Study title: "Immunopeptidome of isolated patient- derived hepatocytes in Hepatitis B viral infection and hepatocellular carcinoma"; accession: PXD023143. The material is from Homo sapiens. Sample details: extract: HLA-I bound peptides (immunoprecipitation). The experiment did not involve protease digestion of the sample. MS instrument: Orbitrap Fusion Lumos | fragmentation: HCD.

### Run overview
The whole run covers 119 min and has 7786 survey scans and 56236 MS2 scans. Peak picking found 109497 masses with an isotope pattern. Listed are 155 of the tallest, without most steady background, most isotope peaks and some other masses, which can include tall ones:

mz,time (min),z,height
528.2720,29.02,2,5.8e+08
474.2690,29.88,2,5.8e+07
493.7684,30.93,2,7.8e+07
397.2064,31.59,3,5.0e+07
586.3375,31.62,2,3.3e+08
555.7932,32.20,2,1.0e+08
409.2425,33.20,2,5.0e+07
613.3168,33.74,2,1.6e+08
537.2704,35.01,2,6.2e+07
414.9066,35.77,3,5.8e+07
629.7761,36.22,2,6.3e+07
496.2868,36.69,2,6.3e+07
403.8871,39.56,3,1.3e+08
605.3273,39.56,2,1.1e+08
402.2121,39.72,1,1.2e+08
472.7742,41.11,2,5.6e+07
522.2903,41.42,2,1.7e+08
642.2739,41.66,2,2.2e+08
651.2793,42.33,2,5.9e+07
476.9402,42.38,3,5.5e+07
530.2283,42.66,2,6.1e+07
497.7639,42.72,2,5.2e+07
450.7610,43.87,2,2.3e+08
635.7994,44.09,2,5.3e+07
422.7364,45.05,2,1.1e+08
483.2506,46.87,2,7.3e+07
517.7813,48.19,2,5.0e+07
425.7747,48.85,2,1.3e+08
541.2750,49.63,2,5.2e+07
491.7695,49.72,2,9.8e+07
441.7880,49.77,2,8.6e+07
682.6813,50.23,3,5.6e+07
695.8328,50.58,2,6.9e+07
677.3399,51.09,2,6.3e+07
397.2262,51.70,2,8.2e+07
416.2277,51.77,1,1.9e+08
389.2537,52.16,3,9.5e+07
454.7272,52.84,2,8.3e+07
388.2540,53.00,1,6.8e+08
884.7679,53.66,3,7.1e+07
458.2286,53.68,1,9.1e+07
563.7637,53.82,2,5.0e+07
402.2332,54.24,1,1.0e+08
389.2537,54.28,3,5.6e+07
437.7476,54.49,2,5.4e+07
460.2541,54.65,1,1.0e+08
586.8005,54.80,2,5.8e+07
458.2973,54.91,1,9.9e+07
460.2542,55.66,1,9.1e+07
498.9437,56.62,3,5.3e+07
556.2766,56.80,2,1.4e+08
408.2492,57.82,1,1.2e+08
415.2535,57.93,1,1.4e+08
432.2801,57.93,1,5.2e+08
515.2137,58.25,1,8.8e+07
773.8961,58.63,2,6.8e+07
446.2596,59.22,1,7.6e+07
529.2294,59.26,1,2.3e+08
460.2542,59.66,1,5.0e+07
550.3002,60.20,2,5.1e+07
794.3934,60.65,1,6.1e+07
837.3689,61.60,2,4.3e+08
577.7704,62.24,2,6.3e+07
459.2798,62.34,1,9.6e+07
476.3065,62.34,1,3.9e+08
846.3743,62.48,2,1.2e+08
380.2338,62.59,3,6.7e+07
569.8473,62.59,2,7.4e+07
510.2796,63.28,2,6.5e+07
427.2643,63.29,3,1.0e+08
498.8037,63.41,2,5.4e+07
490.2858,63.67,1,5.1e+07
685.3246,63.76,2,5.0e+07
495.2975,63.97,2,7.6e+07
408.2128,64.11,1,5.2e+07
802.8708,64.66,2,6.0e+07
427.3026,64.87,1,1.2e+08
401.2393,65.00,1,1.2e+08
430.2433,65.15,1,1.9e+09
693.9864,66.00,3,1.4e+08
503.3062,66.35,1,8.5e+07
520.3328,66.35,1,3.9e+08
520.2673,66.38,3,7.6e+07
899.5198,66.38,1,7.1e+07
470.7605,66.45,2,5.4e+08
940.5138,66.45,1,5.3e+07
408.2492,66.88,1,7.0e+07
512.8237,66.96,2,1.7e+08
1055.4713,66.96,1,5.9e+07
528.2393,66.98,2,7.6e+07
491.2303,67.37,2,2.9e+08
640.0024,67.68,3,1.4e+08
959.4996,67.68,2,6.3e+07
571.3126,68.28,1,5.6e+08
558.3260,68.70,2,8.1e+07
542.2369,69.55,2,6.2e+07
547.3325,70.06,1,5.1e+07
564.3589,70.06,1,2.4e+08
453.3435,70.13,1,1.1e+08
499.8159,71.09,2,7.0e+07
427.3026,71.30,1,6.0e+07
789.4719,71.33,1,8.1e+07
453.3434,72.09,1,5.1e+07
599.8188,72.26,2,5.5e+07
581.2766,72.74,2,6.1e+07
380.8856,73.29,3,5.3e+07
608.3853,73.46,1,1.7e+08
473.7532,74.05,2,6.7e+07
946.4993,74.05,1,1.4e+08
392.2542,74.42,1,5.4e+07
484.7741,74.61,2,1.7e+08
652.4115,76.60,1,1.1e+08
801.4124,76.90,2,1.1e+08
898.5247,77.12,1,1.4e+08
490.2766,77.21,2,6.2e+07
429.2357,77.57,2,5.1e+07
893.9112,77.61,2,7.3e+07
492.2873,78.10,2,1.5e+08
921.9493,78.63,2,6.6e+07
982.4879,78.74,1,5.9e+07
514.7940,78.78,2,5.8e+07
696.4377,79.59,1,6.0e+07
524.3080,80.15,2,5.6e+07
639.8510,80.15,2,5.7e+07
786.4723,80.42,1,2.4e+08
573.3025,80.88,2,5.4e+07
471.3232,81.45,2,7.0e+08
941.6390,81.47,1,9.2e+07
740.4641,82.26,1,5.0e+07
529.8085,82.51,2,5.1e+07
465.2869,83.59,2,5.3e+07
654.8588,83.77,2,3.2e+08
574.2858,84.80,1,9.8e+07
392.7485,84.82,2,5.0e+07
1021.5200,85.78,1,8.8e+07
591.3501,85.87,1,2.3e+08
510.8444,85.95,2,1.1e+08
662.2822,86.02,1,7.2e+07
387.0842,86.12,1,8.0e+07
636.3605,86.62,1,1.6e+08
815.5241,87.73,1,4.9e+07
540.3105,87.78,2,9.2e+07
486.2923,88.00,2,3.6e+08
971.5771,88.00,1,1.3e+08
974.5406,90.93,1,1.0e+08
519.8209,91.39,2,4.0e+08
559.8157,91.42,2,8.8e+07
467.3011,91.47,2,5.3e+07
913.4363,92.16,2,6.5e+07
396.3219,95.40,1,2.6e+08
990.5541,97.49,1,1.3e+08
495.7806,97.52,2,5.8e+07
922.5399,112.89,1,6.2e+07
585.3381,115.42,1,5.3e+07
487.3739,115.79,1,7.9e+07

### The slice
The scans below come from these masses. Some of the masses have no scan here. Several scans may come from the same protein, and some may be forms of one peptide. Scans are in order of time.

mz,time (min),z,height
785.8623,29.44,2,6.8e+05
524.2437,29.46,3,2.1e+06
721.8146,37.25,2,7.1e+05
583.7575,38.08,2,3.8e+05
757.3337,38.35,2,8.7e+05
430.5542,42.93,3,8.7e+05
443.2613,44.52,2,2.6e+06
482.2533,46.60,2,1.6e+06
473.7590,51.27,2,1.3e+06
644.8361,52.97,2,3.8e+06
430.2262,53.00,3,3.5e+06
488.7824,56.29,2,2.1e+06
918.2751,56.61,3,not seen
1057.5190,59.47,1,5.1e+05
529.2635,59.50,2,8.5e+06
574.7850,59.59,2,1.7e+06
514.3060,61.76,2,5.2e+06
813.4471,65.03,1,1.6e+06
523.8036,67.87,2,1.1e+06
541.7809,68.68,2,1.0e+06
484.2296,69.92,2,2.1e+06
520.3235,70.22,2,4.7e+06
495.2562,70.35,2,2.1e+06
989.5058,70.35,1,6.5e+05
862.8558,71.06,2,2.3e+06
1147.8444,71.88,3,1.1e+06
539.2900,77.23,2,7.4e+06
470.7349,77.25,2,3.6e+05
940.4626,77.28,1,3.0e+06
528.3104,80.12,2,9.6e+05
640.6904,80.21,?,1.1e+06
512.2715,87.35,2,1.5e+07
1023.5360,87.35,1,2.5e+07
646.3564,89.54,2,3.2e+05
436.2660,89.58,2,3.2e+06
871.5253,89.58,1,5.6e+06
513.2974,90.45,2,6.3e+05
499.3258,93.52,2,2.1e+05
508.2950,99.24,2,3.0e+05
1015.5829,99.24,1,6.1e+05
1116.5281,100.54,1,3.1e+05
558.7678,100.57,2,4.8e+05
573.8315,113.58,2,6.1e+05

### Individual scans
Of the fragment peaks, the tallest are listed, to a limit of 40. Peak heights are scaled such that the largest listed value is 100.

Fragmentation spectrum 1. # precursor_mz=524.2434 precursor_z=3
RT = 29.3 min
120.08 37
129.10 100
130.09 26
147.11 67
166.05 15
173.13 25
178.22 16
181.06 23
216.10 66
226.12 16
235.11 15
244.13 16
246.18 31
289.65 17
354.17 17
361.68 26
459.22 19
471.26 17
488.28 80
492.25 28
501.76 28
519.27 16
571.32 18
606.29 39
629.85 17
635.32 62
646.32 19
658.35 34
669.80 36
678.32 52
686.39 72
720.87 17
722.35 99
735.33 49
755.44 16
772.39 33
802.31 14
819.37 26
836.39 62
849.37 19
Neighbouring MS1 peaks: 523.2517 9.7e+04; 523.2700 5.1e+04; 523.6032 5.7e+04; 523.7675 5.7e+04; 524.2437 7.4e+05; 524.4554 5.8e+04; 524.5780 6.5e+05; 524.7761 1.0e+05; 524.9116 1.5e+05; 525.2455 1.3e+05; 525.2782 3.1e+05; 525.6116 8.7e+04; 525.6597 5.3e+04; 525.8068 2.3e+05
Rank 1: SQKDFENSM[+15.9949]NQVK
Est. probability: 99%
Runners-up: none close
Assignments: 147.11 [y_1 +K], 246.18 [y_2 +V], 488.28 [y_4 +NQ], 635.32 [y_5 +M[+15.9949]], 722.35 [y_6 +S], 361.68 [y_6^2], 836.39 [y_7 +N], 678.32 [y_11^2], 216.10 [b_2 +SQ], 459.22 [b_4 +KD], 606.29 [b_5 +F], 735.33 [b_6 +E], 849.37 [b_7 +N], 129.10 [y_1-H2O], 130.09 [y_1-NH3], 471.26 [y_4-NH3], 571.32 [y_5-CH4SO], 658.35 [y_6-CH4SO], 772.39 [y_7-CH4SO], 819.37 [y_7-NH3], 646.32 [y_11-CH4SO^2], 669.80 [y_11-NH3^2], 244.13 [int. KD], 120.08 [imm(F)]

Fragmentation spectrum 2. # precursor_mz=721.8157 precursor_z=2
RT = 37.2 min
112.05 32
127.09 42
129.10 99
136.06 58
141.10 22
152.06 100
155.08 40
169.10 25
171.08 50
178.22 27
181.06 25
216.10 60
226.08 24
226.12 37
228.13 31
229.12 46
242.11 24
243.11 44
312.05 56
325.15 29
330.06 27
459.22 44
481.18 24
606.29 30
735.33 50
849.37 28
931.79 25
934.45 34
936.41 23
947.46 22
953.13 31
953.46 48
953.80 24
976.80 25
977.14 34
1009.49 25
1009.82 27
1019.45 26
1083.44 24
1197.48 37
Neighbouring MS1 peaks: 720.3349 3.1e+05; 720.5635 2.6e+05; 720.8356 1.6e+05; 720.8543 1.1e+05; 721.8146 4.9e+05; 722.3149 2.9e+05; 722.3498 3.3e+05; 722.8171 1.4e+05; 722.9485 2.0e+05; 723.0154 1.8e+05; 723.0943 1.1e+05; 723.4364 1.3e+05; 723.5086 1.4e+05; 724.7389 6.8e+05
Relative to scan 1, this peptide measures about 128.09 Da lighter. Recurring here: scan 1's b_2, b_4, b_5, b_6 and b_7.
Rank 1: SQKDFENSM[+15.9949]NQV
Est. probability: 99%
Runners-up: none close
Assignments: 216.10 [b_2 +SQ], 459.22 [b_4 +KD], 606.29 [b_5 +F], 735.33 [b_6 +E], 849.37 [b_7 +N], 936.41 [b_8 +S], 1083.44 [b_9 +M[+15.9949]], 1197.48 [b_10 +N], 228.13 [y_2-H2O], 229.12 [y_2-NH3], 1019.45 [b_9-CH4SO]

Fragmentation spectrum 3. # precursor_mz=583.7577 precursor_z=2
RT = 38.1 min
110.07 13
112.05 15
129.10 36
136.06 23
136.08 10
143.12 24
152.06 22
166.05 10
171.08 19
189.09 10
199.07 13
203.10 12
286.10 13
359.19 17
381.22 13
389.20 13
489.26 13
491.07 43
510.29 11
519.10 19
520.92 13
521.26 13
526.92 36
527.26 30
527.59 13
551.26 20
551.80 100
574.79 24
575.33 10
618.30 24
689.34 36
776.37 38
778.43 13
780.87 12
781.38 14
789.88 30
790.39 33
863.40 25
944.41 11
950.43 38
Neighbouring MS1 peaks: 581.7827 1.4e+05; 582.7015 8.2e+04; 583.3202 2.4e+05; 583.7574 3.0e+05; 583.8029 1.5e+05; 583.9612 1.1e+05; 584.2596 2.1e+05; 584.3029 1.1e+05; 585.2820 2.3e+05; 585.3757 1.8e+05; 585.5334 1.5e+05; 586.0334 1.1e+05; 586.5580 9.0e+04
Rank 1: ESSSSAERQW
Est. probability: 99%
Runners-up: none close
Assignments: 489.26 [y_3 +RQW], 618.30 [y_4 +E], 689.34 [y_5 +A], 776.37 [y_6 +S], 863.40 [y_7 +S], 950.43 [y_8 +S], 199.07 [b_2-H2O], 286.10 [b_3-H2O], 944.41 [b_9-H2O], 189.09 [a_2]

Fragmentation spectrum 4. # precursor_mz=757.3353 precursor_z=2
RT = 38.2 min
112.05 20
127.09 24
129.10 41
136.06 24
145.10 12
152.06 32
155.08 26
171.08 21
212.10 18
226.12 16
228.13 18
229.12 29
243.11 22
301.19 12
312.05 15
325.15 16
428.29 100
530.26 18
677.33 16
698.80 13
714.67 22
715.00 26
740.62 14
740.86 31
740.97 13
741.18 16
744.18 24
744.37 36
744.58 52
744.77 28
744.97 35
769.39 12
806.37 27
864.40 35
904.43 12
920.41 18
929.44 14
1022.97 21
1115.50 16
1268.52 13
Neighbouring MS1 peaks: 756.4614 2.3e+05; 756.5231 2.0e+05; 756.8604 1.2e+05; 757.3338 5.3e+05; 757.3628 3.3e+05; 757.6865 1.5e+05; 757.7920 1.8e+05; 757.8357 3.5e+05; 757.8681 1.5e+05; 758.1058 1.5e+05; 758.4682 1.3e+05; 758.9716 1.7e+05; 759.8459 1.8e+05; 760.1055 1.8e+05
Against scan 2, the neutral mass is about 71.04 Da heavier. Moved by the same mass: that scan's b_4 to 530.26 (b_5 here), b_5 to 677.33 (b_6 here), b_6 to 806.37 (b_7 here), b_7 to 920.41 (b_8 here), b_10 to 1268.52 (b_11 here).
Rank 1: ASQKDFENSM[+15.9949]NQV
Est. probability: 90%
Runners-up: none close
Assignments: 530.26 [b_5], 677.33 [b_6 +F], 806.37 [b_7 +E], 920.41 [b_8 +N], 1268.52 [b_11 +SM[+15.9949]N], 698.80 [b_12^2 +Q], 228.13 [y_2-H2O], 229.12 [y_2-NH3]

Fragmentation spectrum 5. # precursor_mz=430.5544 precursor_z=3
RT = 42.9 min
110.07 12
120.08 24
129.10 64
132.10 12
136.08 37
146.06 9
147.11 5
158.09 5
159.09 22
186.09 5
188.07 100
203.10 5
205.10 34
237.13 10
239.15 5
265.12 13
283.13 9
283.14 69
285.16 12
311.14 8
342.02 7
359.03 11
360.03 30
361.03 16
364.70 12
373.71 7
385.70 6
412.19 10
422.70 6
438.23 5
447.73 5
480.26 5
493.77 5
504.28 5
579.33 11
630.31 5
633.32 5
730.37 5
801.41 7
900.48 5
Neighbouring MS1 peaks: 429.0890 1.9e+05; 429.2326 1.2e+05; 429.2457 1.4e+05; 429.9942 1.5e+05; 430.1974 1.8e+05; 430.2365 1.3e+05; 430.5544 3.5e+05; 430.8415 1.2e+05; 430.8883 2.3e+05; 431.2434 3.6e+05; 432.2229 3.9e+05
Rank 1: KTKQDEVNAAW
Est. probability: 60%
Runners-up: none close
Assignments: 205.10 [y_1 +W], 730.37 [b_6], 159.09 [imm(W)]

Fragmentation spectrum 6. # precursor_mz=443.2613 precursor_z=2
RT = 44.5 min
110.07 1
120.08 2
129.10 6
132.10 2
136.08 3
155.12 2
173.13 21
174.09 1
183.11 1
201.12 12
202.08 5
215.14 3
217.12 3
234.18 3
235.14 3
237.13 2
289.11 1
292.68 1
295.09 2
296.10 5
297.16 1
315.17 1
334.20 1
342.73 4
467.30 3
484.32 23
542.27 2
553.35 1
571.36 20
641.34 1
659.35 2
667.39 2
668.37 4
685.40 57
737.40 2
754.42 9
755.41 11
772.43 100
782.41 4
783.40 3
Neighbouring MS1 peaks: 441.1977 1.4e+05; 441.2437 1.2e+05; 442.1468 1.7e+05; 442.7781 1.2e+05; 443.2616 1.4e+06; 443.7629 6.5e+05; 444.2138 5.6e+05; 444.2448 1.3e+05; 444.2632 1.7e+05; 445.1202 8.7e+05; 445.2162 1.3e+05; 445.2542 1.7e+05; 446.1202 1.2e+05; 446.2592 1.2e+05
Rank 1: ISNSPRVI
Est. probability: 99%
Runners-up: none close
Assignments: 132.10 [y_1 +I], 484.32 [y_4 +PRV], 571.36 [y_5 +S], 685.40 [y_6 +N], 772.43 [y_7 +S], 201.12 [b_2 +IS], 315.17 [b_3 +N], 754.42 [b_7], 467.30 [y_4-NH3], 553.35 [y_5-H2O], 667.39 [y_6-H2O], 668.37 [y_6-NH3], 334.20 [y_6-H2O^2], 755.41 [y_7-NH3], 183.11 [b_2-H2O], 297.16 [b_3-H2O], 737.40 [b_7-NH3], 173.13 [a_2], 174.09 [int. SN-CO], 202.08 [int. SN], 289.11 [int. SNS]

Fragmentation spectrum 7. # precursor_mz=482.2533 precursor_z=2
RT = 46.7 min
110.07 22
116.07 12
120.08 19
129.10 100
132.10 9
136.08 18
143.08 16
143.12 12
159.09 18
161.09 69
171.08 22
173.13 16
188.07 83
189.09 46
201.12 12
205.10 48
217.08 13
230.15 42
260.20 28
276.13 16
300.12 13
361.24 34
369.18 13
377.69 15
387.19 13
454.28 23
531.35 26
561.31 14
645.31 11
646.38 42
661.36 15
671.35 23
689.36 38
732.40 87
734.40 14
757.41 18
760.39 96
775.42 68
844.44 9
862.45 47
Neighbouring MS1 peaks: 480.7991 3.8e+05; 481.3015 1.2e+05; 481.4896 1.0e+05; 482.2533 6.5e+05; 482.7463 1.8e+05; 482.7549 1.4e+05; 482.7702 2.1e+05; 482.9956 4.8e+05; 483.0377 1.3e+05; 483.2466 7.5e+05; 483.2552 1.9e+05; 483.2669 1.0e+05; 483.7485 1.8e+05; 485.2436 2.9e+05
Rank 1: TSEDGITKI
Est. probability: 99%
Runners-up: none close
Assignments: 132.10 [y_1 +I], 260.20 [y_2 +K], 361.24 [y_3 +T], 531.35 [y_5 +GI], 646.38 [y_6 +D], 775.42 [y_7 +E], 862.45 [y_8 +S], 189.09 [b_2 +TS], 757.41 [y_7-H2O], 844.44 [y_8-H2O], 171.08 [b_2-H2O], 300.12 [b_3-H2O], 161.09 [a_2], 387.19 [int. DGIT]

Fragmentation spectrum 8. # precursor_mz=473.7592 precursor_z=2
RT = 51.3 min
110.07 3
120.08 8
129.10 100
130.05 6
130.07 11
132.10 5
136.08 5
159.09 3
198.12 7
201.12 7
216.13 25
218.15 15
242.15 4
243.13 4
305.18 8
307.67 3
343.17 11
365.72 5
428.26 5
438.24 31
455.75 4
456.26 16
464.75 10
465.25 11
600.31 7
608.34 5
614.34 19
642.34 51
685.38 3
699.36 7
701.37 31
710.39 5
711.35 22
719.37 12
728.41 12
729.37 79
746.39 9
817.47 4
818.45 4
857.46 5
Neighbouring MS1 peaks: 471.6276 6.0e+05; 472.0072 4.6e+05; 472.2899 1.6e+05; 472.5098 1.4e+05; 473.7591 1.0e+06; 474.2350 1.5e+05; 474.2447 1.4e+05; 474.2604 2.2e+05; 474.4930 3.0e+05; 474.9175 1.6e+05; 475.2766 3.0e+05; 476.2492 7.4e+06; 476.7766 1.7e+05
Rank 1: [+42.0106]-SGRLWSKA
Est. probability: 99%
Runners-up: none close
Assignments: 218.15 [y_2 +KA], 305.18 [y_3 +S], 817.47 [y_7], 130.05 [b_1 +[+42.0106]-S], 343.17 [b_3 +GR], 456.26 [b_4 +L], 642.34 [b_5 +W], 729.37 [b_6 +S], 857.46 [b_7 +K], 201.12 [y_2-NH3], 711.35 [b_6-H2O], 428.26 [a_4], 614.34 [a_5], 701.37 [a_6], 464.75 [p-H2O^2], 465.25 [p-NH3^2], 198.12 [int. SK-H2O], 216.13 [int. SK], 159.09 [imm(W)]

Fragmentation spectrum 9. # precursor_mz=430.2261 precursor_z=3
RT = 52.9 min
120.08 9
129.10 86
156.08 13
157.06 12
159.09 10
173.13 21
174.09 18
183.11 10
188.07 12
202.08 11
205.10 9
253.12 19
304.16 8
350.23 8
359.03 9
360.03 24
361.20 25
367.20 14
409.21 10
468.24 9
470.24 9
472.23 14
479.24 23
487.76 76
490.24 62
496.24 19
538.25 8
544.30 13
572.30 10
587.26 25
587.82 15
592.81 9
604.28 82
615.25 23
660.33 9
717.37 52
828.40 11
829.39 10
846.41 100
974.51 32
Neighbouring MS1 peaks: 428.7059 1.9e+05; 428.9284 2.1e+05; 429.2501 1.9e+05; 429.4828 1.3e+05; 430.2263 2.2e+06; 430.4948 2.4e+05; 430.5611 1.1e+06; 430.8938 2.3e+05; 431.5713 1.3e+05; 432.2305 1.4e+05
Rank 1: NSIKELNERW
Est. probability: 99%
Runners-up: none close
Assignments: 205.10 [y_1 +W], 361.20 [y_2 +R], 490.24 [y_3 +E], 604.28 [y_4 +N], 717.37 [y_5 +L], 846.41 [y_6 +E], 974.51 [y_7 +K], 487.76 [y_7^2], 544.30 [y_8^2 +I], 587.82 [y_9^2 +S], 202.08 [b_2 +NS], 572.30 [b_5 +IKE], 472.23 [y_3-H2O], 587.26 [y_4-NH3], 828.40 [y_6-H2O], 829.39 [y_6-NH3], 479.24 [y_7-NH3^2], 174.09 [a_2], 159.09 [imm(W)]

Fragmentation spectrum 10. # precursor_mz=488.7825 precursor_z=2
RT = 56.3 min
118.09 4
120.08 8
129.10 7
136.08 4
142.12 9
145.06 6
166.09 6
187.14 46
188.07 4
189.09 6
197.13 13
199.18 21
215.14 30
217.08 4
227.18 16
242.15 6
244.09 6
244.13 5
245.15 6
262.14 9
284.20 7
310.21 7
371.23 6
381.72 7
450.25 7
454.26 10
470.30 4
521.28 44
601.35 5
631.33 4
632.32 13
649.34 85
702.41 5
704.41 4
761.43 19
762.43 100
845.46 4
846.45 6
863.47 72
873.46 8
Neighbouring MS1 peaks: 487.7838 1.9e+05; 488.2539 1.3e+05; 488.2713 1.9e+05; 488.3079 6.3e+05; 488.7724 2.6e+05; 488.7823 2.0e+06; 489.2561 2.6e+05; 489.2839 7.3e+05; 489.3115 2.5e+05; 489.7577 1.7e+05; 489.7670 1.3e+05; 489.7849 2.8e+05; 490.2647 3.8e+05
Rank 1: ITIQARQF
Est. probability: 99%
Runners-up: none close
Assignments: 166.09 [y_1 +F], 450.25 [y_3 +RQ], 521.28 [y_4 +A], 649.34 [y_5 +Q], 762.43 [y_6 +I], 381.72 [y_6^2], 863.47 [y_7 +T], 215.14 [b_2 +IT], 632.32 [y_5-NH3], 845.46 [y_7-H2O], 846.45 [y_7-NH3], 197.13 [b_2-H2O], 310.21 [b_3-H2O], 187.14 [a_2], 242.15 [int. IQ], 120.08 [imm(F)]

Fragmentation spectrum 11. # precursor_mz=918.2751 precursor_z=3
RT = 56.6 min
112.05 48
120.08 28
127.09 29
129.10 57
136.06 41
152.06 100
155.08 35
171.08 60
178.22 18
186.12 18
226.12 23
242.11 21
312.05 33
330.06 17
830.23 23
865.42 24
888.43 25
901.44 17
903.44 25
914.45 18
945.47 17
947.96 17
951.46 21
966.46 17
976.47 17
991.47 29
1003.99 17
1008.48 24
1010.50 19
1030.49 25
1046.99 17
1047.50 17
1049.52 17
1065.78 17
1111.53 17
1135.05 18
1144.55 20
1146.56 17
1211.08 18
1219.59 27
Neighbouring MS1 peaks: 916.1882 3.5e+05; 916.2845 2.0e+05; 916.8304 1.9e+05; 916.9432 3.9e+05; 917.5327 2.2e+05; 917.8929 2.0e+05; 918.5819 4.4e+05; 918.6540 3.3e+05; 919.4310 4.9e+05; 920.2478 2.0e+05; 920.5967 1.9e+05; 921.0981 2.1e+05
Rank 1: no peptide assigned

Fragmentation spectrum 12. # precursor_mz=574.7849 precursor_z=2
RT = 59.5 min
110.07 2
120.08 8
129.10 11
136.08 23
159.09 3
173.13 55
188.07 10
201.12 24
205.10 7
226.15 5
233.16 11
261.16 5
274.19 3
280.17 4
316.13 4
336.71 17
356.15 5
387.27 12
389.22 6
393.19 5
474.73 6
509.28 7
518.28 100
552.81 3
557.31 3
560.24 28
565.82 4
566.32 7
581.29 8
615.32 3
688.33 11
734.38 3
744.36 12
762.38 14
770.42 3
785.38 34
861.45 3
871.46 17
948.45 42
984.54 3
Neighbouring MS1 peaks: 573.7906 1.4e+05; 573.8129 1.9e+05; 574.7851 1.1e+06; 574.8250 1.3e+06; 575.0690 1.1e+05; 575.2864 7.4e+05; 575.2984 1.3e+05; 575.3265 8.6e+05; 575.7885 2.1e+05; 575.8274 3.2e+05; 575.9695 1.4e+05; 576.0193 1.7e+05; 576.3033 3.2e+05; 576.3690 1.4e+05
Rank 1: TVYPKPEEW
Est. probability: 99%
Runners-up: none close
Assignments: 205.10 [y_1 +W], 560.24 [y_4 +PEE], 688.33 [y_5 +K], 785.38 [y_6 +P], 393.19 [y_6^2], 948.45 [y_7 +Y], 474.73 [y_7^2], 201.12 [b_2 +TV], 316.13 [y_2-H2O], 173.13 [a_2], 226.15 [int. PK], 356.15 [int. PEE], 389.22 [int. YPK], 581.29 [int. PKPEE], 136.08 [imm(Y)], 159.09 [imm(W)]

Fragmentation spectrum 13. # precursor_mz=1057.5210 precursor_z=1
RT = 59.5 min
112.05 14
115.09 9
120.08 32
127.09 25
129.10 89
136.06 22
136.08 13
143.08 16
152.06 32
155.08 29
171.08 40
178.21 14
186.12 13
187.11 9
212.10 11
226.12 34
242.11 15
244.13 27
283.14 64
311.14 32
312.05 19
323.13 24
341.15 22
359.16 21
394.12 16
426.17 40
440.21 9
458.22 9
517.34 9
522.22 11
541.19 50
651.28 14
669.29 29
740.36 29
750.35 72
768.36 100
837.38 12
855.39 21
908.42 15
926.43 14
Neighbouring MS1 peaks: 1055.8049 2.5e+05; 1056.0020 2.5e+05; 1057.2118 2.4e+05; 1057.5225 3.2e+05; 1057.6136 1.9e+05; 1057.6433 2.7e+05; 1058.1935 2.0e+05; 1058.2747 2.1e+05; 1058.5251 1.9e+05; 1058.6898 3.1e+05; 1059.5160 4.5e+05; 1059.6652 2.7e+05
Rank 1: FYDDKVSAL
Est. probability: 99%
Runners-up: none close
Assignments: 517.34 [y_5], 311.14 [b_2 +FY], 426.17 [b_3 +D], 541.19 [b_4 +D], 669.29 [b_5 +K], 768.36 [b_6 +V], 855.39 [b_7 +S], 926.43 [b_8 +A], 651.28 [b_5-H2O], 750.35 [b_6-H2O], 837.38 [b_7-H2O], 908.42 [b_8-H2O], 283.14 [a_2], 740.36 [a_6], 187.11 [int. VS], 244.13 [int. DK], 359.16 [int. DDK], 394.12 [int. YDD], 458.22 [int. DDKV], 522.22 [int. YDDK], 120.08 [imm(F)], 136.08 [imm(Y)]

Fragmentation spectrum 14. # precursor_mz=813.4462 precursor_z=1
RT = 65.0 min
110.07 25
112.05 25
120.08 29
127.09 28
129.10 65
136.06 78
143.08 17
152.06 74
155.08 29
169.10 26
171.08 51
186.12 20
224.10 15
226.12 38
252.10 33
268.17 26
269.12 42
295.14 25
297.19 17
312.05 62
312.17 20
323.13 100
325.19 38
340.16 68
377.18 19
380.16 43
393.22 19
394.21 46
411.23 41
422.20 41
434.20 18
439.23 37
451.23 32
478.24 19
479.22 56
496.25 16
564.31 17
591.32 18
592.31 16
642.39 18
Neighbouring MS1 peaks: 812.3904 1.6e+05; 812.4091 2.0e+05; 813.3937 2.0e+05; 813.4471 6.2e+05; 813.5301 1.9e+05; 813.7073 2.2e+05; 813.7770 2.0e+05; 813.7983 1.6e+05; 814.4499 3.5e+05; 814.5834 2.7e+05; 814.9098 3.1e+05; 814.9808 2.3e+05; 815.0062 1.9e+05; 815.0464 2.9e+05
Rank 1: NGPAVGISV
Est. probability: 99%
Runners-up: none close
Assignments: 642.39 [y_7], 269.12 [b_3 +NGP], 340.16 [b_4 +A], 439.23 [b_5 +V], 496.25 [b_6 +G], 323.13 [b_4-NH3], 422.20 [b_5-NH3], 478.24 [b_6-H2O], 479.22 [b_6-NH3], 591.32 [b_7-H2O], 592.31 [b_7-NH3], 312.17 [a_4], 411.23 [a_5], 226.12 [int. GPA], 268.17 [int. PAV], 325.19 [int. GPAV]

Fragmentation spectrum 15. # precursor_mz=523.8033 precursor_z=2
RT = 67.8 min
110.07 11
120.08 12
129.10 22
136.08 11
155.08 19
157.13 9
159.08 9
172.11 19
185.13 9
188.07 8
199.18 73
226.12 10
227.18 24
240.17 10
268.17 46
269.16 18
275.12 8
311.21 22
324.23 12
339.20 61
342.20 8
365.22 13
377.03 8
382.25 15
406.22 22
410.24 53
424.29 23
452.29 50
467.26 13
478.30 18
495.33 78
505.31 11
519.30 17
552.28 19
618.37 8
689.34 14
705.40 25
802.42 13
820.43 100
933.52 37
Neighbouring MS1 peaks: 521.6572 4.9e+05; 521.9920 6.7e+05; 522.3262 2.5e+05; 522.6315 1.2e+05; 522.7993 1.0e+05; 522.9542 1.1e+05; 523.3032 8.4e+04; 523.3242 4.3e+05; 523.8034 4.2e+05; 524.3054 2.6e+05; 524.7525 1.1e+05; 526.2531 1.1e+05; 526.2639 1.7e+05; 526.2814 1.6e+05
Rank 1: ILDSVLHHL
Est. probability: 99%
Runners-up: none close
Assignments: 269.16 [y_2 +HL], 406.22 [y_3 +H], 519.30 [y_4 +L], 618.37 [y_5 +V], 705.40 [y_6 +S], 820.43 [y_7 +D], 933.52 [y_8 +L], 467.26 [y_8^2], 227.18 [b_2 +IL], 342.20 [b_3 +D], 802.42 [y_7-H2O], 199.18 [a_2], 110.07 [imm(H)]

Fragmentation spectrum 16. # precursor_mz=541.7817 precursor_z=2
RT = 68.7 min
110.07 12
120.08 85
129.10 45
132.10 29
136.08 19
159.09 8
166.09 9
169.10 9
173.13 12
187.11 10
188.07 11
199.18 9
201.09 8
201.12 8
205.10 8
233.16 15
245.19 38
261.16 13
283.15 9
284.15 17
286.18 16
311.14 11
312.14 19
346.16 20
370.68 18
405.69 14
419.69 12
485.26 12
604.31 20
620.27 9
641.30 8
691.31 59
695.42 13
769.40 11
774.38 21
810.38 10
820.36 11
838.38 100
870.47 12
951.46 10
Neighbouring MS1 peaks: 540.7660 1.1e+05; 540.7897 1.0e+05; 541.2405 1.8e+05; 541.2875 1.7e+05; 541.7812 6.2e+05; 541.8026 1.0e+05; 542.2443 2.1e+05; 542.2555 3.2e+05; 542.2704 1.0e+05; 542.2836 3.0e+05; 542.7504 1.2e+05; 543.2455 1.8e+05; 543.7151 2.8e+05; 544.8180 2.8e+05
Rank 1: M[+15.9949]SKQEAFLL
Est. probability: 98%
Runners-up: none close
Assignments: 132.10 [y_1 +L], 245.19 [y_2 +L], 620.27 [b_5], 691.31 [b_6 +A], 346.16 [b_6^2], 838.38 [b_7 +F], 419.69 [b_7^2], 951.46 [b_8 +L], 774.38 [b_7-CH4SO], 820.36 [b_7-H2O], 810.38 [a_7], 201.09 [int. EA], 233.16 [int. FL-CO], 261.16 [int. FL], 120.08 [imm(F)]

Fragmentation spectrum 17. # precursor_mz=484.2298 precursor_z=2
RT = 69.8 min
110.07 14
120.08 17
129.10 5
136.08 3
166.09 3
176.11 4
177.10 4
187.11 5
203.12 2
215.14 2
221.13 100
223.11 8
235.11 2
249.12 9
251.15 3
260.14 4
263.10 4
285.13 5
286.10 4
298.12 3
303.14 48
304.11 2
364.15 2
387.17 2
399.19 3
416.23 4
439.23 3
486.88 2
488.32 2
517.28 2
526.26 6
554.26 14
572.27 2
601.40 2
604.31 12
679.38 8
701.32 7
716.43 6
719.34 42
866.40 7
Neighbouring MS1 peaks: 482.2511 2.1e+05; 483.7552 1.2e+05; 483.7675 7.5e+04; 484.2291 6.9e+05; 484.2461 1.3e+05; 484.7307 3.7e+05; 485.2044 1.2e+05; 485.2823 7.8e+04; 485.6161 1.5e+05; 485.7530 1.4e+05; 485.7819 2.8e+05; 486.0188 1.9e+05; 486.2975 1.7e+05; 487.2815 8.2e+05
Rank 1: TFDSTIHF
Est. probability: 99%
Runners-up: none close
Assignments: 166.09 [y_1 +F], 303.14 [y_2 +H], 416.23 [y_3 +I], 517.28 [y_4 +T], 604.31 [y_5 +S], 719.34 [y_6 +D], 866.40 [y_7 +F], 249.12 [b_2 +TF], 364.15 [b_3 +D], 285.13 [y_2-H2O], 701.32 [y_6-H2O], 221.13 [a_2], 215.14 [int. TI], 235.11 [int. FD-CO], 251.15 [int. IH], 263.10 [int. FD], 286.10 [int. DST-H2O], 304.11 [int. DST], 439.23 [int. STIH], 110.07 [imm(H)], 120.08 [imm(F)]

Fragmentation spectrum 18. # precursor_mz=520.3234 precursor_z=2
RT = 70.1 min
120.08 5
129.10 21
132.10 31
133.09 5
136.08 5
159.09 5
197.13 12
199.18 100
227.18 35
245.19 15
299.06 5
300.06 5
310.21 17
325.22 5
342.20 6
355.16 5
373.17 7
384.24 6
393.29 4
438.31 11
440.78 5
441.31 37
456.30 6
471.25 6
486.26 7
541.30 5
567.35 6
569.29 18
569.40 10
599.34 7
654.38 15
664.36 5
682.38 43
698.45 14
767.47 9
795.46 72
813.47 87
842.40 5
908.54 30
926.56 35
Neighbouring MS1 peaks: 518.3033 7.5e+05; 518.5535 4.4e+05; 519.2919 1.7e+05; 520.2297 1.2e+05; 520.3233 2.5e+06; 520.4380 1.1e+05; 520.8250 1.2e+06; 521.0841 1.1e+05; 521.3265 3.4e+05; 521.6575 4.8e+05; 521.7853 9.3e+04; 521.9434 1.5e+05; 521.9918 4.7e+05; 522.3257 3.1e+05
Rank 1: ILDEKPVII
Est. probability: 99%
Runners-up: none close
Assignments: 132.10 [y_1 +I], 245.19 [y_2 +I], 441.31 [y_4 +PV], 569.40 [y_5 +K], 698.45 [y_6 +E], 813.47 [y_7 +D], 926.56 [y_8 +L], 227.18 [b_2 +IL], 342.20 [b_3 +D], 471.25 [b_4 +E], 599.34 [b_5 +K], 795.46 [b_7 +PV], 908.54 [b_8 +I], 199.18 [a_2], 767.47 [a_7], 197.13 [int. PV], 310.21 [int. PVI], 325.22 [int. KPV], 355.16 [int. DEK-H2O], 373.17 [int. DEK], 438.31 [int. KPVI], 486.26 [int. LDEK]

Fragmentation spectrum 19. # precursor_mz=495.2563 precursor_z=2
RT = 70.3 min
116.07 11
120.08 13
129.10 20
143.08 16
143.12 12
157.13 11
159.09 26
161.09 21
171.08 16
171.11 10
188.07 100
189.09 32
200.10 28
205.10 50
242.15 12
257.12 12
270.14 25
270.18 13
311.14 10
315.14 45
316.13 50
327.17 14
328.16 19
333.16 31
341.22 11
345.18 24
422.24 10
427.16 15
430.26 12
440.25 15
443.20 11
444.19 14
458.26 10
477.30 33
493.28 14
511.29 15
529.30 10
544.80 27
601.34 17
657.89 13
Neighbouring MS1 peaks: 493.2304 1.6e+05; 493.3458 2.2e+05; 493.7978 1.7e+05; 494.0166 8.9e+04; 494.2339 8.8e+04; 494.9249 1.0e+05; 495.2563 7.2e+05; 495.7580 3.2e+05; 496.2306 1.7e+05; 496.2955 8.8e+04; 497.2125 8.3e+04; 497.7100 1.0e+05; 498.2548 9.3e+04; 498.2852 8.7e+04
Rank 1: STVGLAQQW
Est. probability: 99%
Runners-up: none close
Assignments: 205.10 [y_1 +W], 333.16 [y_2 +Q], 189.09 [b_2 +ST], 345.18 [b_4 +VG], 458.26 [b_5 +L], 529.30 [b_6 +A], 315.14 [y_2-H2O], 316.13 [y_2-NH3], 443.20 [y_3-H2O], 444.19 [y_3-NH3], 171.08 [b_2-H2O], 270.14 [b_3-H2O], 327.17 [b_4-H2O], 440.25 [b_5-H2O], 511.29 [b_6-H2O], 161.09 [a_2], 430.26 [a_5], 143.12 [int. GL-CO], 171.11 [int. GL], 200.10 [int. AQ], 242.15 [int. GLA], 257.12 [int. QQ], 270.18 [int. VGL], 328.16 [int. AQQ], 341.22 [int. VGLA], 159.09 [imm(W)]

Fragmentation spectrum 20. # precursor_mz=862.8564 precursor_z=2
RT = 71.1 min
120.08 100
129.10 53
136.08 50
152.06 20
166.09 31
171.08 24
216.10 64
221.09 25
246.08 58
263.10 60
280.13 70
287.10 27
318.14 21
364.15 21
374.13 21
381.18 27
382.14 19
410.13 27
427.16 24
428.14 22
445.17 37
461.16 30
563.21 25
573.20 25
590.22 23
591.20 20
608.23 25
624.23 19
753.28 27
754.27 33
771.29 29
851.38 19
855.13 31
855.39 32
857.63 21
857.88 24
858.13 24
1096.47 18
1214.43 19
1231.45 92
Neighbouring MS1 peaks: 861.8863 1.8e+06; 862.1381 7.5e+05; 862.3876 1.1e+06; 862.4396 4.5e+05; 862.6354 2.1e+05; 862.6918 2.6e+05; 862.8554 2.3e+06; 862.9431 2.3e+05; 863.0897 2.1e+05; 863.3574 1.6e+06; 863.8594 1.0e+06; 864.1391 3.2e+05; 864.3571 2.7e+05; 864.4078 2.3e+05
Rank 1: TGNGDYYSSGNDLTNF
Est. probability: 90%
Runners-up: none close
Assignments: 166.09 [y_1 +F], 280.13 [y_2 +N], 381.18 [y_3 +T], 445.17 [b_5], 608.23 [b_6 +Y], 771.29 [b_7 +Y], 1231.45 [b_12], 263.10 [y_2-NH3], 364.15 [y_3-NH3], 427.16 [b_5-H2O], 428.14 [b_5-NH3], 590.22 [b_6-H2O], 591.20 [b_6-NH3], 753.28 [b_7-H2O], 754.27 [b_7-NH3], 1214.43 [b_12-NH3], 216.10 [int. TN], 287.10 [int. NGD], 374.13 [int. SGND], 120.08 [imm(F)], 136.08 [imm(Y)]

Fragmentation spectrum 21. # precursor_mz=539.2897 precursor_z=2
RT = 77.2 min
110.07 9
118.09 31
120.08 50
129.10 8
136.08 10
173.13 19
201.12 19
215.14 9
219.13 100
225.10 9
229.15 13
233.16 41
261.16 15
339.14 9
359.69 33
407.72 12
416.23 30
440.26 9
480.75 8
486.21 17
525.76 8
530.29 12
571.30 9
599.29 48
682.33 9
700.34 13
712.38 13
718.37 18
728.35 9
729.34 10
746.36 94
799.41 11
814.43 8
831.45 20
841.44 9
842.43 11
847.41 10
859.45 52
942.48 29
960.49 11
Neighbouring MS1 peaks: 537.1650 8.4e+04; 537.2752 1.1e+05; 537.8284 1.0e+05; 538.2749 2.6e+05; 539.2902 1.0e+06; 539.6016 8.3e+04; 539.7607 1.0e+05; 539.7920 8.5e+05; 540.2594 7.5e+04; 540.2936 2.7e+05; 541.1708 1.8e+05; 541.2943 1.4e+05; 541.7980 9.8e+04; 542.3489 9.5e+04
Rank 1: FLSHNFLTV
Est. probability: 99%
Runners-up: none close
Assignments: 118.09 [y_1 +V], 219.13 [y_2 +T], 261.16 [b_2 +FL], 599.29 [b_5 +SHN], 746.36 [b_6 +F], 859.45 [b_7 +L], 960.49 [b_8 +T], 480.75 [b_8^2], 201.12 [y_2-H2O], 712.38 [y_6-H2O], 799.41 [y_7-H2O], 728.35 [b_6-H2O], 729.34 [b_6-NH3], 841.44 [b_7-H2O], 842.43 [b_7-NH3], 942.48 [b_8-H2O], 233.16 [a_2], 571.30 [a_5], 718.37 [a_6], 831.45 [a_7], 530.29 [p-H2O^2], 215.14 [int. LT], 225.10 [int. SH], 339.14 [int. SHN], 486.21 [int. SHNF], 110.07 [imm(H)], 120.08 [imm(F)]

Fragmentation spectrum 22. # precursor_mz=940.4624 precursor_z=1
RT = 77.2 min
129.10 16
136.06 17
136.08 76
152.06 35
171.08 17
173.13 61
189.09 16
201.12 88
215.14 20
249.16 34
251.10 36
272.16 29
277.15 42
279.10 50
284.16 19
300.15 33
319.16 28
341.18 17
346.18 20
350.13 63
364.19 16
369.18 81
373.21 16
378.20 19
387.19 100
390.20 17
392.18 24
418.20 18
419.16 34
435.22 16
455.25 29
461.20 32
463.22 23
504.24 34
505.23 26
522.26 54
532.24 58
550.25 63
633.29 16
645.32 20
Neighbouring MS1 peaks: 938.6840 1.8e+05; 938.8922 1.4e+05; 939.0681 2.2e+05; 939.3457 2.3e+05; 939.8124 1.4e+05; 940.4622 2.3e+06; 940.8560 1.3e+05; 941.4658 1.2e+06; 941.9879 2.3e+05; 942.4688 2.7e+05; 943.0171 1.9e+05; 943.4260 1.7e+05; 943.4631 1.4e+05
Rank 1: SLADYLTSA
Est. probability: 98%
Runners-up: none close
Assignments: 201.12 [b_2 +SL], 272.16 [b_3 +A], 387.19 [b_4 +D], 550.25 [b_5 +Y], 373.21 [y_4-H2O], 369.18 [b_4-H2O], 532.24 [b_5-H2O], 645.32 [b_6-H2O], 173.13 [a_2], 522.26 [a_5], 171.08 [int. TS-H2O], 189.09 [int. TS], 215.14 [int. LT], 249.16 [int. YL-CO], 251.10 [int. DY-CO], 277.15 [int. YL], 279.10 [int. DY], 300.15 [int. LAD], 350.13 [int. ADY], 378.20 [int. YLT], 392.18 [int. DYL], 463.22 [int. LADY], 136.08 [imm(Y)]

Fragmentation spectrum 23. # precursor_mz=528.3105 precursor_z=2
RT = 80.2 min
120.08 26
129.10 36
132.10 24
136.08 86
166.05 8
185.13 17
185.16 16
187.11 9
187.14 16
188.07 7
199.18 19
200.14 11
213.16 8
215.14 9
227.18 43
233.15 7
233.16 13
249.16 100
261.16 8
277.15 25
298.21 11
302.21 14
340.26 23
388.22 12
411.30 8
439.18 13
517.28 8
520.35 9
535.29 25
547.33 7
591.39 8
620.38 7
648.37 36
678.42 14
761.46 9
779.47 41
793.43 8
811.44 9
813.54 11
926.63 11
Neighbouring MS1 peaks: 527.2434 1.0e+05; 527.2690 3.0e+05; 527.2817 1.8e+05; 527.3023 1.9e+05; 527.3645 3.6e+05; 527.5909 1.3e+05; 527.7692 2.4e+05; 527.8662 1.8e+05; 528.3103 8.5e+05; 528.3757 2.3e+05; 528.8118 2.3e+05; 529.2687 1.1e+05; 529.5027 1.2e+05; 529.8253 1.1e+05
Rank 1: YLTSAKFLL
Est. probability: 99%
Runners-up: none close
Assignments: 132.10 [y_1 +L], 520.35 [y_4 +KFL], 591.39 [y_5 +A], 678.42 [y_6 +S], 779.47 [y_7 +T], 277.15 [b_2 +YL], 811.44 [b_7], 227.18 [y_2-H2O], 761.46 [y_7-H2O], 793.43 [b_7-H2O], 249.16 [a_2], 187.14 [int. LT-CO], 200.14 [int. AK], 215.14 [int. LT], 233.16 [int. FL-CO], 261.16 [int. FL], 388.22 [int. TSAK], 120.08 [imm(F)], 136.08 [imm(Y)]

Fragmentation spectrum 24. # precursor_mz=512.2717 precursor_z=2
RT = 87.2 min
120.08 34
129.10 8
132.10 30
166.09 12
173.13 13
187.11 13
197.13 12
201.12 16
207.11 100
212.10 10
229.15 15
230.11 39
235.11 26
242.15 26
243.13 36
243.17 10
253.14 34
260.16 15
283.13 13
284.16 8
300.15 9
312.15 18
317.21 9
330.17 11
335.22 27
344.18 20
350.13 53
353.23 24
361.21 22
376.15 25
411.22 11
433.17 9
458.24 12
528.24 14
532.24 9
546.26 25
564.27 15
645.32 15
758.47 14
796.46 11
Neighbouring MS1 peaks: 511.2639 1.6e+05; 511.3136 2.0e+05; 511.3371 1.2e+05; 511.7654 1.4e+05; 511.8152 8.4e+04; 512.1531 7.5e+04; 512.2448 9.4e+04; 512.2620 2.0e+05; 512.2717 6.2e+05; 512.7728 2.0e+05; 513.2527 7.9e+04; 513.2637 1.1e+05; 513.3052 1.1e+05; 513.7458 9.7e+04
Rank 1: SFDLTVTQL
Est. probability: 99%
Runners-up: none close
Assignments: 132.10 [y_1 +L], 260.16 [y_2 +Q], 361.21 [y_3 +T], 235.11 [b_2 +SF], 350.13 [b_3 +D], 564.27 [b_5 +LT], 242.15 [y_2-H2O], 243.13 [y_2-NH3], 344.18 [y_3-NH3], 546.26 [b_5-H2O], 645.32 [b_6-H2O], 207.11 [a_2], 173.13 [int. TV-CO], 201.12 [int. TV], 212.10 [int. TQ-H2O], 230.11 [int. TQ], 312.15 [int. DLT-H2O], 330.17 [int. DLT], 120.08 [imm(F)]

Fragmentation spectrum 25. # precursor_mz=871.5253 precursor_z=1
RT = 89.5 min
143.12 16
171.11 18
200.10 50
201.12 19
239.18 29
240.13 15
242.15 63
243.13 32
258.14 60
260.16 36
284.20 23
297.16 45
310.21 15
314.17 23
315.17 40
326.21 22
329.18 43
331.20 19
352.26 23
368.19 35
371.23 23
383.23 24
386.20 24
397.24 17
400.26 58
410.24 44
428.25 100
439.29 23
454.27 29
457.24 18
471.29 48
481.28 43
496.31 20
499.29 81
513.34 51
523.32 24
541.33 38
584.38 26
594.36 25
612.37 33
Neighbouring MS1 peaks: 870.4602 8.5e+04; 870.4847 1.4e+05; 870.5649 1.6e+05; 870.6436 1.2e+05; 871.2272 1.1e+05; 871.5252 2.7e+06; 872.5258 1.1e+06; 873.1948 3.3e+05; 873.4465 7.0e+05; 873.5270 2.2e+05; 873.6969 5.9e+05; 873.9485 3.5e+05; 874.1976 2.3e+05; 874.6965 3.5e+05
Rank 1: GLISGLAQL
Est. probability: 98%
Runners-up: none close
Assignments: 260.16 [y_2 +QL], 331.20 [y_3 +A], 171.11 [b_2 +GL], 284.20 [b_3 +I], 371.23 [b_4 +S], 428.25 [b_5 +G], 541.33 [b_6 +L], 612.37 [b_7 +A], 242.15 [y_2-H2O], 410.24 [b_5-H2O], 523.32 [b_6-H2O], 594.36 [b_7-H2O], 143.12 [a_2], 400.26 [a_5], 513.34 [a_6], 584.38 [a_7], 240.13 [int. ISG-H2O], 258.14 [int. ISG], 329.18 [int. SGLA]

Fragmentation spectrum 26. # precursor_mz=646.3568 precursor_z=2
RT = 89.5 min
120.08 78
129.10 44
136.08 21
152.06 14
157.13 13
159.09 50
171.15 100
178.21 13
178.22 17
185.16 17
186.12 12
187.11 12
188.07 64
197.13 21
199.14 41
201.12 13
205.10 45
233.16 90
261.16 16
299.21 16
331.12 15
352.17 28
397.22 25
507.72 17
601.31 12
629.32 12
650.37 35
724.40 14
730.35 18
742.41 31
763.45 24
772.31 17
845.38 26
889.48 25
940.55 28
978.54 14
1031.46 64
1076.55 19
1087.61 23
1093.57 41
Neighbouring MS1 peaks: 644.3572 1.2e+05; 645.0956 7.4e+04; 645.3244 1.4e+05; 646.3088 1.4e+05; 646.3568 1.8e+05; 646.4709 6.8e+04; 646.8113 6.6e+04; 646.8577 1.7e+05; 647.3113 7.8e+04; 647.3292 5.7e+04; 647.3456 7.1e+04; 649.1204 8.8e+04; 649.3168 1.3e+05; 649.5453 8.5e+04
Rank 1: VVDNTLGKLFW
Est. probability: 99%
Runners-up: none close
Assignments: 205.10 [y_1 +W], 352.17 [y_2 +F], 650.37 [y_5 +GKL], 763.45 [y_6 +L], 978.54 [y_8 +NT], 1093.57 [y_9 +D], 199.14 [b_2 +VV], 940.55 [b_9], 1087.61 [b_10 +F], 1076.55 [y_9-NH3], 171.15 [a_2], 186.12 [int. GK], 299.21 [int. LGK], 331.12 [int. DNT], 120.08 [imm(F)], 159.09 [imm(W)]
Looks chimeric with: FLWDEGFHQL (2+), giving 261.16 [b_2], 397.22 [y_3], 601.31 [y_5], 730.35 [y_6], 845.38 [y_7], 1031.46 [y_8]

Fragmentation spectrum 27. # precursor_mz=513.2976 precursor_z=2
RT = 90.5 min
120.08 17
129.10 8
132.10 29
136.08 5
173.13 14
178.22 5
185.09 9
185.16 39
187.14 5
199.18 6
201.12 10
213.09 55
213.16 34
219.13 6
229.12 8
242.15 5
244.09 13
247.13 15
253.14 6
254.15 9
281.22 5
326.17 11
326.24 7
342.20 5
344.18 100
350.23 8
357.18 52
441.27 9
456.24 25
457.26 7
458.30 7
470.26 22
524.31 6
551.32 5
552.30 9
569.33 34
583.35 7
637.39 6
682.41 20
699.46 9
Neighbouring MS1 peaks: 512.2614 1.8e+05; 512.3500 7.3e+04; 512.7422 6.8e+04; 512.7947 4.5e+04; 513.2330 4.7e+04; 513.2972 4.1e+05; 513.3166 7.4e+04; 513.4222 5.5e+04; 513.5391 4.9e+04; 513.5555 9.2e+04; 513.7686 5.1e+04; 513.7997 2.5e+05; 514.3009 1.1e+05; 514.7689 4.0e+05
Rank 1: VIIDQLPDL
Est. probability: 98%
Runners-up: none close
Assignments: 132.10 [y_1 +L], 247.13 [y_2 +D], 344.18 [y_3 +P], 457.26 [y_4 +L], 213.16 [b_2 +VI], 326.24 [b_3 +I], 441.27 [b_4 +D], 569.33 [b_5 +Q], 682.41 [b_6 +L], 229.12 [y_2-H2O], 326.17 [y_3-H2O], 551.32 [b_5-H2O], 552.30 [b_5-NH3], 185.16 [a_2], 185.09 [int. PD-CO], 213.09 [int. PD], 242.15 [int. QL], 244.09 [int. DQ], 342.20 [int. IID], 357.18 [int. IDQ], 470.26 [int. IIDQ]

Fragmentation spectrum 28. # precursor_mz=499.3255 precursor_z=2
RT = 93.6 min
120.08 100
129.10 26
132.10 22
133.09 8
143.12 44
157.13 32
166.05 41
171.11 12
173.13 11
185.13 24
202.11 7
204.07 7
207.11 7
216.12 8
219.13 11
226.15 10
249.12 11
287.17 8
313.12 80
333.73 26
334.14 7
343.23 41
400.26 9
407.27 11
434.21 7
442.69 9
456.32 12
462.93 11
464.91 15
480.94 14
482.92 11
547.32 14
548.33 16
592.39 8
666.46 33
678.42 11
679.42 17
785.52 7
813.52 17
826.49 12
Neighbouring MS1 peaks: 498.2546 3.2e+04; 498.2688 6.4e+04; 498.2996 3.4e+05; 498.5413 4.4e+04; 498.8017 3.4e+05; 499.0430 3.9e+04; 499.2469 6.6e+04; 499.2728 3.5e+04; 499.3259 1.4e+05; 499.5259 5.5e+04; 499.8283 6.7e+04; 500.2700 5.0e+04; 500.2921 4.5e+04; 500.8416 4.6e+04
Rank 1: ALFPLLPKV
Est. probability: 80%
Runners-up: none close
Assignments: 343.23 [y_3 +PKV], 456.32 [y_4 +L], 666.46 [y_6 +PL], 333.73 [y_6^2], 813.52 [y_7 +F], 407.27 [y_7^2], 185.13 [b_2 +AL], 157.13 [a_2], 120.08 [imm(F)]

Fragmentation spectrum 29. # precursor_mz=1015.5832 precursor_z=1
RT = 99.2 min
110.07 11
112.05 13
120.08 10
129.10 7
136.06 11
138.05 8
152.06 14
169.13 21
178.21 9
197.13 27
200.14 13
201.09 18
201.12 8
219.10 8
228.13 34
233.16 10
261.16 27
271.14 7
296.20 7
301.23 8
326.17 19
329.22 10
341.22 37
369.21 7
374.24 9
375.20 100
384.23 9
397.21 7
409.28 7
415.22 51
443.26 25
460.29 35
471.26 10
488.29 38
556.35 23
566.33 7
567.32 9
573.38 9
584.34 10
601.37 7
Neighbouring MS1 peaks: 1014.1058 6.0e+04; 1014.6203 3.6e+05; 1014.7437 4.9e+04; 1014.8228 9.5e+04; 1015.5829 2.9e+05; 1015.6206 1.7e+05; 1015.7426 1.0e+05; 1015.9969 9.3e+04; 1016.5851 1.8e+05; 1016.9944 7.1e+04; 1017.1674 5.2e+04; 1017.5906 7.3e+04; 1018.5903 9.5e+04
Rank 1: FLNLLPVEA
Est. probability: 99%
Runners-up: none close
Assignments: 219.10 [y_2 +EA], 415.22 [y_4 +PV], 261.16 [b_2 +FL], 375.20 [b_3 +N], 488.29 [b_4 +L], 601.37 [b_5 +L], 201.09 [y_2-H2O], 397.21 [y_4-H2O], 471.26 [b_4-NH3], 584.34 [b_5-NH3], 233.16 [a_2], 460.29 [a_4], 573.38 [a_5], 326.17 [int. PVE], 341.22 [int. LNL], 120.08 [imm(F)]

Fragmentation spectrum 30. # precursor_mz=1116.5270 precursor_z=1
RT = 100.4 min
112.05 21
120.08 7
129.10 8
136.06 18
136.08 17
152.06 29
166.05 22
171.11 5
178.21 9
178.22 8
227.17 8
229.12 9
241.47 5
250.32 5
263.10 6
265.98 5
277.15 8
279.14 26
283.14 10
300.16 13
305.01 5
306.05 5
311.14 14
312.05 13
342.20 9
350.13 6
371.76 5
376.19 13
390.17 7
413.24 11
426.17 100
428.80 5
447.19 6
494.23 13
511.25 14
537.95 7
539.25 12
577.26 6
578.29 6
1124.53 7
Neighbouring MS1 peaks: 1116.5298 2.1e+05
Rank 1: YFDLLGELM[+15.9949]
Est. probability: 99%
Runners-up: none close
Assignments: 166.05 [y_1 +M[+15.9949]], 279.14 [y_2 +L], 578.29 [y_5 +LGE], 311.14 [b_2 +YF], 426.17 [b_3 +D], 539.25 [b_4 +L], 390.17 [y_3-H2O], 447.19 [y_4-H2O], 283.14 [a_2], 511.25 [a_4], 171.11 [int. LG], 227.17 [int. LL], 229.12 [int. DL], 263.10 [int. FD], 300.16 [int. LGE], 342.20 [int. DLL], 376.19 [int. FDL], 413.24 [int. LLGE], 120.08 [imm(F)], 136.08 [imm(Y)]

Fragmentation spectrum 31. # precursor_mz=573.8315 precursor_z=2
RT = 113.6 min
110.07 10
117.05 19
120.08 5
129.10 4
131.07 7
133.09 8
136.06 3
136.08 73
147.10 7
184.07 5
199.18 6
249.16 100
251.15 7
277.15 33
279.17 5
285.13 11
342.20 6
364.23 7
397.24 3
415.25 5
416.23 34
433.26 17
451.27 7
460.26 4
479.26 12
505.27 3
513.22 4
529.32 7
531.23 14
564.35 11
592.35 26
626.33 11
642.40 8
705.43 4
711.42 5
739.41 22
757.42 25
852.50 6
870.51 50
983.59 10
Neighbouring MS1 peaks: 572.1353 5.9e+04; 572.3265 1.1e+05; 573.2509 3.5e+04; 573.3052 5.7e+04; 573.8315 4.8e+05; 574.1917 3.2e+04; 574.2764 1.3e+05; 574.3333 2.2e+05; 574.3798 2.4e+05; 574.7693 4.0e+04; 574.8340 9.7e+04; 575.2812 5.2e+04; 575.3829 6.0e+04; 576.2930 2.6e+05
Rank 1: YLLDLLHFI
Est. probability: 99%
Runners-up: none close
Assignments: 279.17 [y_2 +FI], 416.23 [y_3 +H], 529.32 [y_4 +L], 642.40 [y_5 +L], 757.42 [y_6 +D], 870.51 [y_7 +L], 983.59 [y_8 +L], 277.15 [b_2 +YL], 505.27 [b_4 +LD], 739.41 [y_6-H2O], 852.50 [y_7-H2O], 249.16 [a_2], 251.15 [int. LH], 285.13 [int. HF], 342.20 [int. LLD], 364.23 [int. LLH], 479.26 [int. DLLH], 110.07 [imm(H)], 120.08 [imm(F)], 136.08 [imm(Y)]

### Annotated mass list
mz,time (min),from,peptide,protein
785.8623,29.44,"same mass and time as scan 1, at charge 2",SQKDFENSM[+15.9949]NQVK,ECI2
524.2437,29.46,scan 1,SQKDFENSM[+15.9949]NQVK,ECI2
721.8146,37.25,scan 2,SQKDFENSM[+15.9949]NQV,ECI2
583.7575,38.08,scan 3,ESSSSAERQW,TNS3
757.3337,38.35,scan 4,ASQKDFENSM[+15.9949]NQV,ECI2
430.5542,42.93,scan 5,KTKQDEVNAAW (uncertain),"SPTAN1, if the peptide is right"
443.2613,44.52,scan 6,ISNSPRVI,POLR2C
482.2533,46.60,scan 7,TSEDGITKI,ECI2
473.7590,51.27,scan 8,[+42.0106]-SGRLWSKA,RPL35A
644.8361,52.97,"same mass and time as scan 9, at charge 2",NSIKELNERW,SPTAN1
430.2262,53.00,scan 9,NSIKELNERW,SPTAN1
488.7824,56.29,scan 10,ITIQARQF,SPTAN1
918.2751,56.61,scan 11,unlabelled,-
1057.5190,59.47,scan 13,FYDDKVSAL,TNS3
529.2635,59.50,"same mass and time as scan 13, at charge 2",FYDDKVSAL,TNS3
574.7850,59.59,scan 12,TVYPKPEEW,POLR2C
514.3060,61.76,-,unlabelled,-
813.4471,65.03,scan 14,NGPAVGISV,ECI2
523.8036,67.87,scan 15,ILDSVLHHL,HECTD3
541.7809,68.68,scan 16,M[+15.9949]SKQEAFLL,SPTAN1
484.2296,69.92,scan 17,TFDSTIHF,SEC24A (or a close relative)
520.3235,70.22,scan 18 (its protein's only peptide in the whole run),ILDEKPVII,ABCA6 (rests on one peptide)
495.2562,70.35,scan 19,STVGLAQQW,SPTAN1
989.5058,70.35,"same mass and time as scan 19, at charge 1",STVGLAQQW,SPTAN1
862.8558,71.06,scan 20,TGNGDYYSSGNDLTNF,ECI2
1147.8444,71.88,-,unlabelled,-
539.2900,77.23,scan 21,FLSHNFLTV,TNS3
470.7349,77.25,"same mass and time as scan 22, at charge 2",SLADYLTSA,SLC40A1
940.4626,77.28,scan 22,SLADYLTSA,SLC40A1
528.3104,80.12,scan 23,YLTSAKFLL,SLC40A1
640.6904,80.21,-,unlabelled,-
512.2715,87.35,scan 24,SFDLTVTQL,SLC40A1
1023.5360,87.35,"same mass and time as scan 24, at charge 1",SFDLTVTQL,SLC40A1
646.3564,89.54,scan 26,VVDNTLGKLFW,LRP5
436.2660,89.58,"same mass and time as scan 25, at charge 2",GLISGLAQL,SLC40A1
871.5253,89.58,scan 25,GLISGLAQL,SLC40A1
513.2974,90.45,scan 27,VIIDQLPDL,LRP5 (or a close relative)
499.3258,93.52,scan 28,ALFPLLPKV (uncertain),"ZBED1, if the peptide is right"
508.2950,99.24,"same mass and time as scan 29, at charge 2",FLNLLPVEA,RNF13
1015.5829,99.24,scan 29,FLNLLPVEA,RNF13
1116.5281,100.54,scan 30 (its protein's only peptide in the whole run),YFDLLGELM[+15.9949],TRPC4AP (rests on one peptide)
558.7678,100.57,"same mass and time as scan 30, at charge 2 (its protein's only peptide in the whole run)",YFDLLGELM[+15.9949],TRPC4AP (rests on one peptide)
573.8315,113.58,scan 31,YLLDLLHFI,SLC40A1

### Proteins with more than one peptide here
- Scans 1, 2, 4, 7, 14 and 20: 6 peptides of Enoyl-CoA delta isomerase 2 (ECI2, O75521). These scans cover residues 38-51, 145-153, 190-205 and 243-251 of its 394 residues.
- Scans 3, 13 and 21: 3 peptides of Tensin-3 (TNS3, Q68CZ2). These scans cover residues 143-151, 940-949 and 1065-1073 of its 1445 residues.
- Scans 6 and 12: 2 peptides of DNA-directed RNA polymerase II subunit RPB3 (POLR2C, P19387). These scans cover residues 121-128 and 195-203 of its 275 residues.
- Scans 9, 10, 16 and 19: 4 peptides of Spectrin alpha chain, non-erythrocytic 1 (SPTAN1, Q13813). These scans cover residues 483-491, 737-744, 1206-1215 and 2286-2294 of its 2472 residues. Scan 5 may belong here too.
- Scans 22, 23, 24, 25 and 31: 5 peptides of Ferroportin (SLC40A1, Q9NP59). These scans cover residues 16-28, 373-381, 471-479 and 501-509 of its 571 residues.
- Scans 26 and 27: 2 peptides of Low-density lipoprotein receptor-related protein 5 (LRP5, O75197). These scans cover residues 580-588 and 1118-1128 of its 1615 residues. 1 of the peptides could also come from a close relative.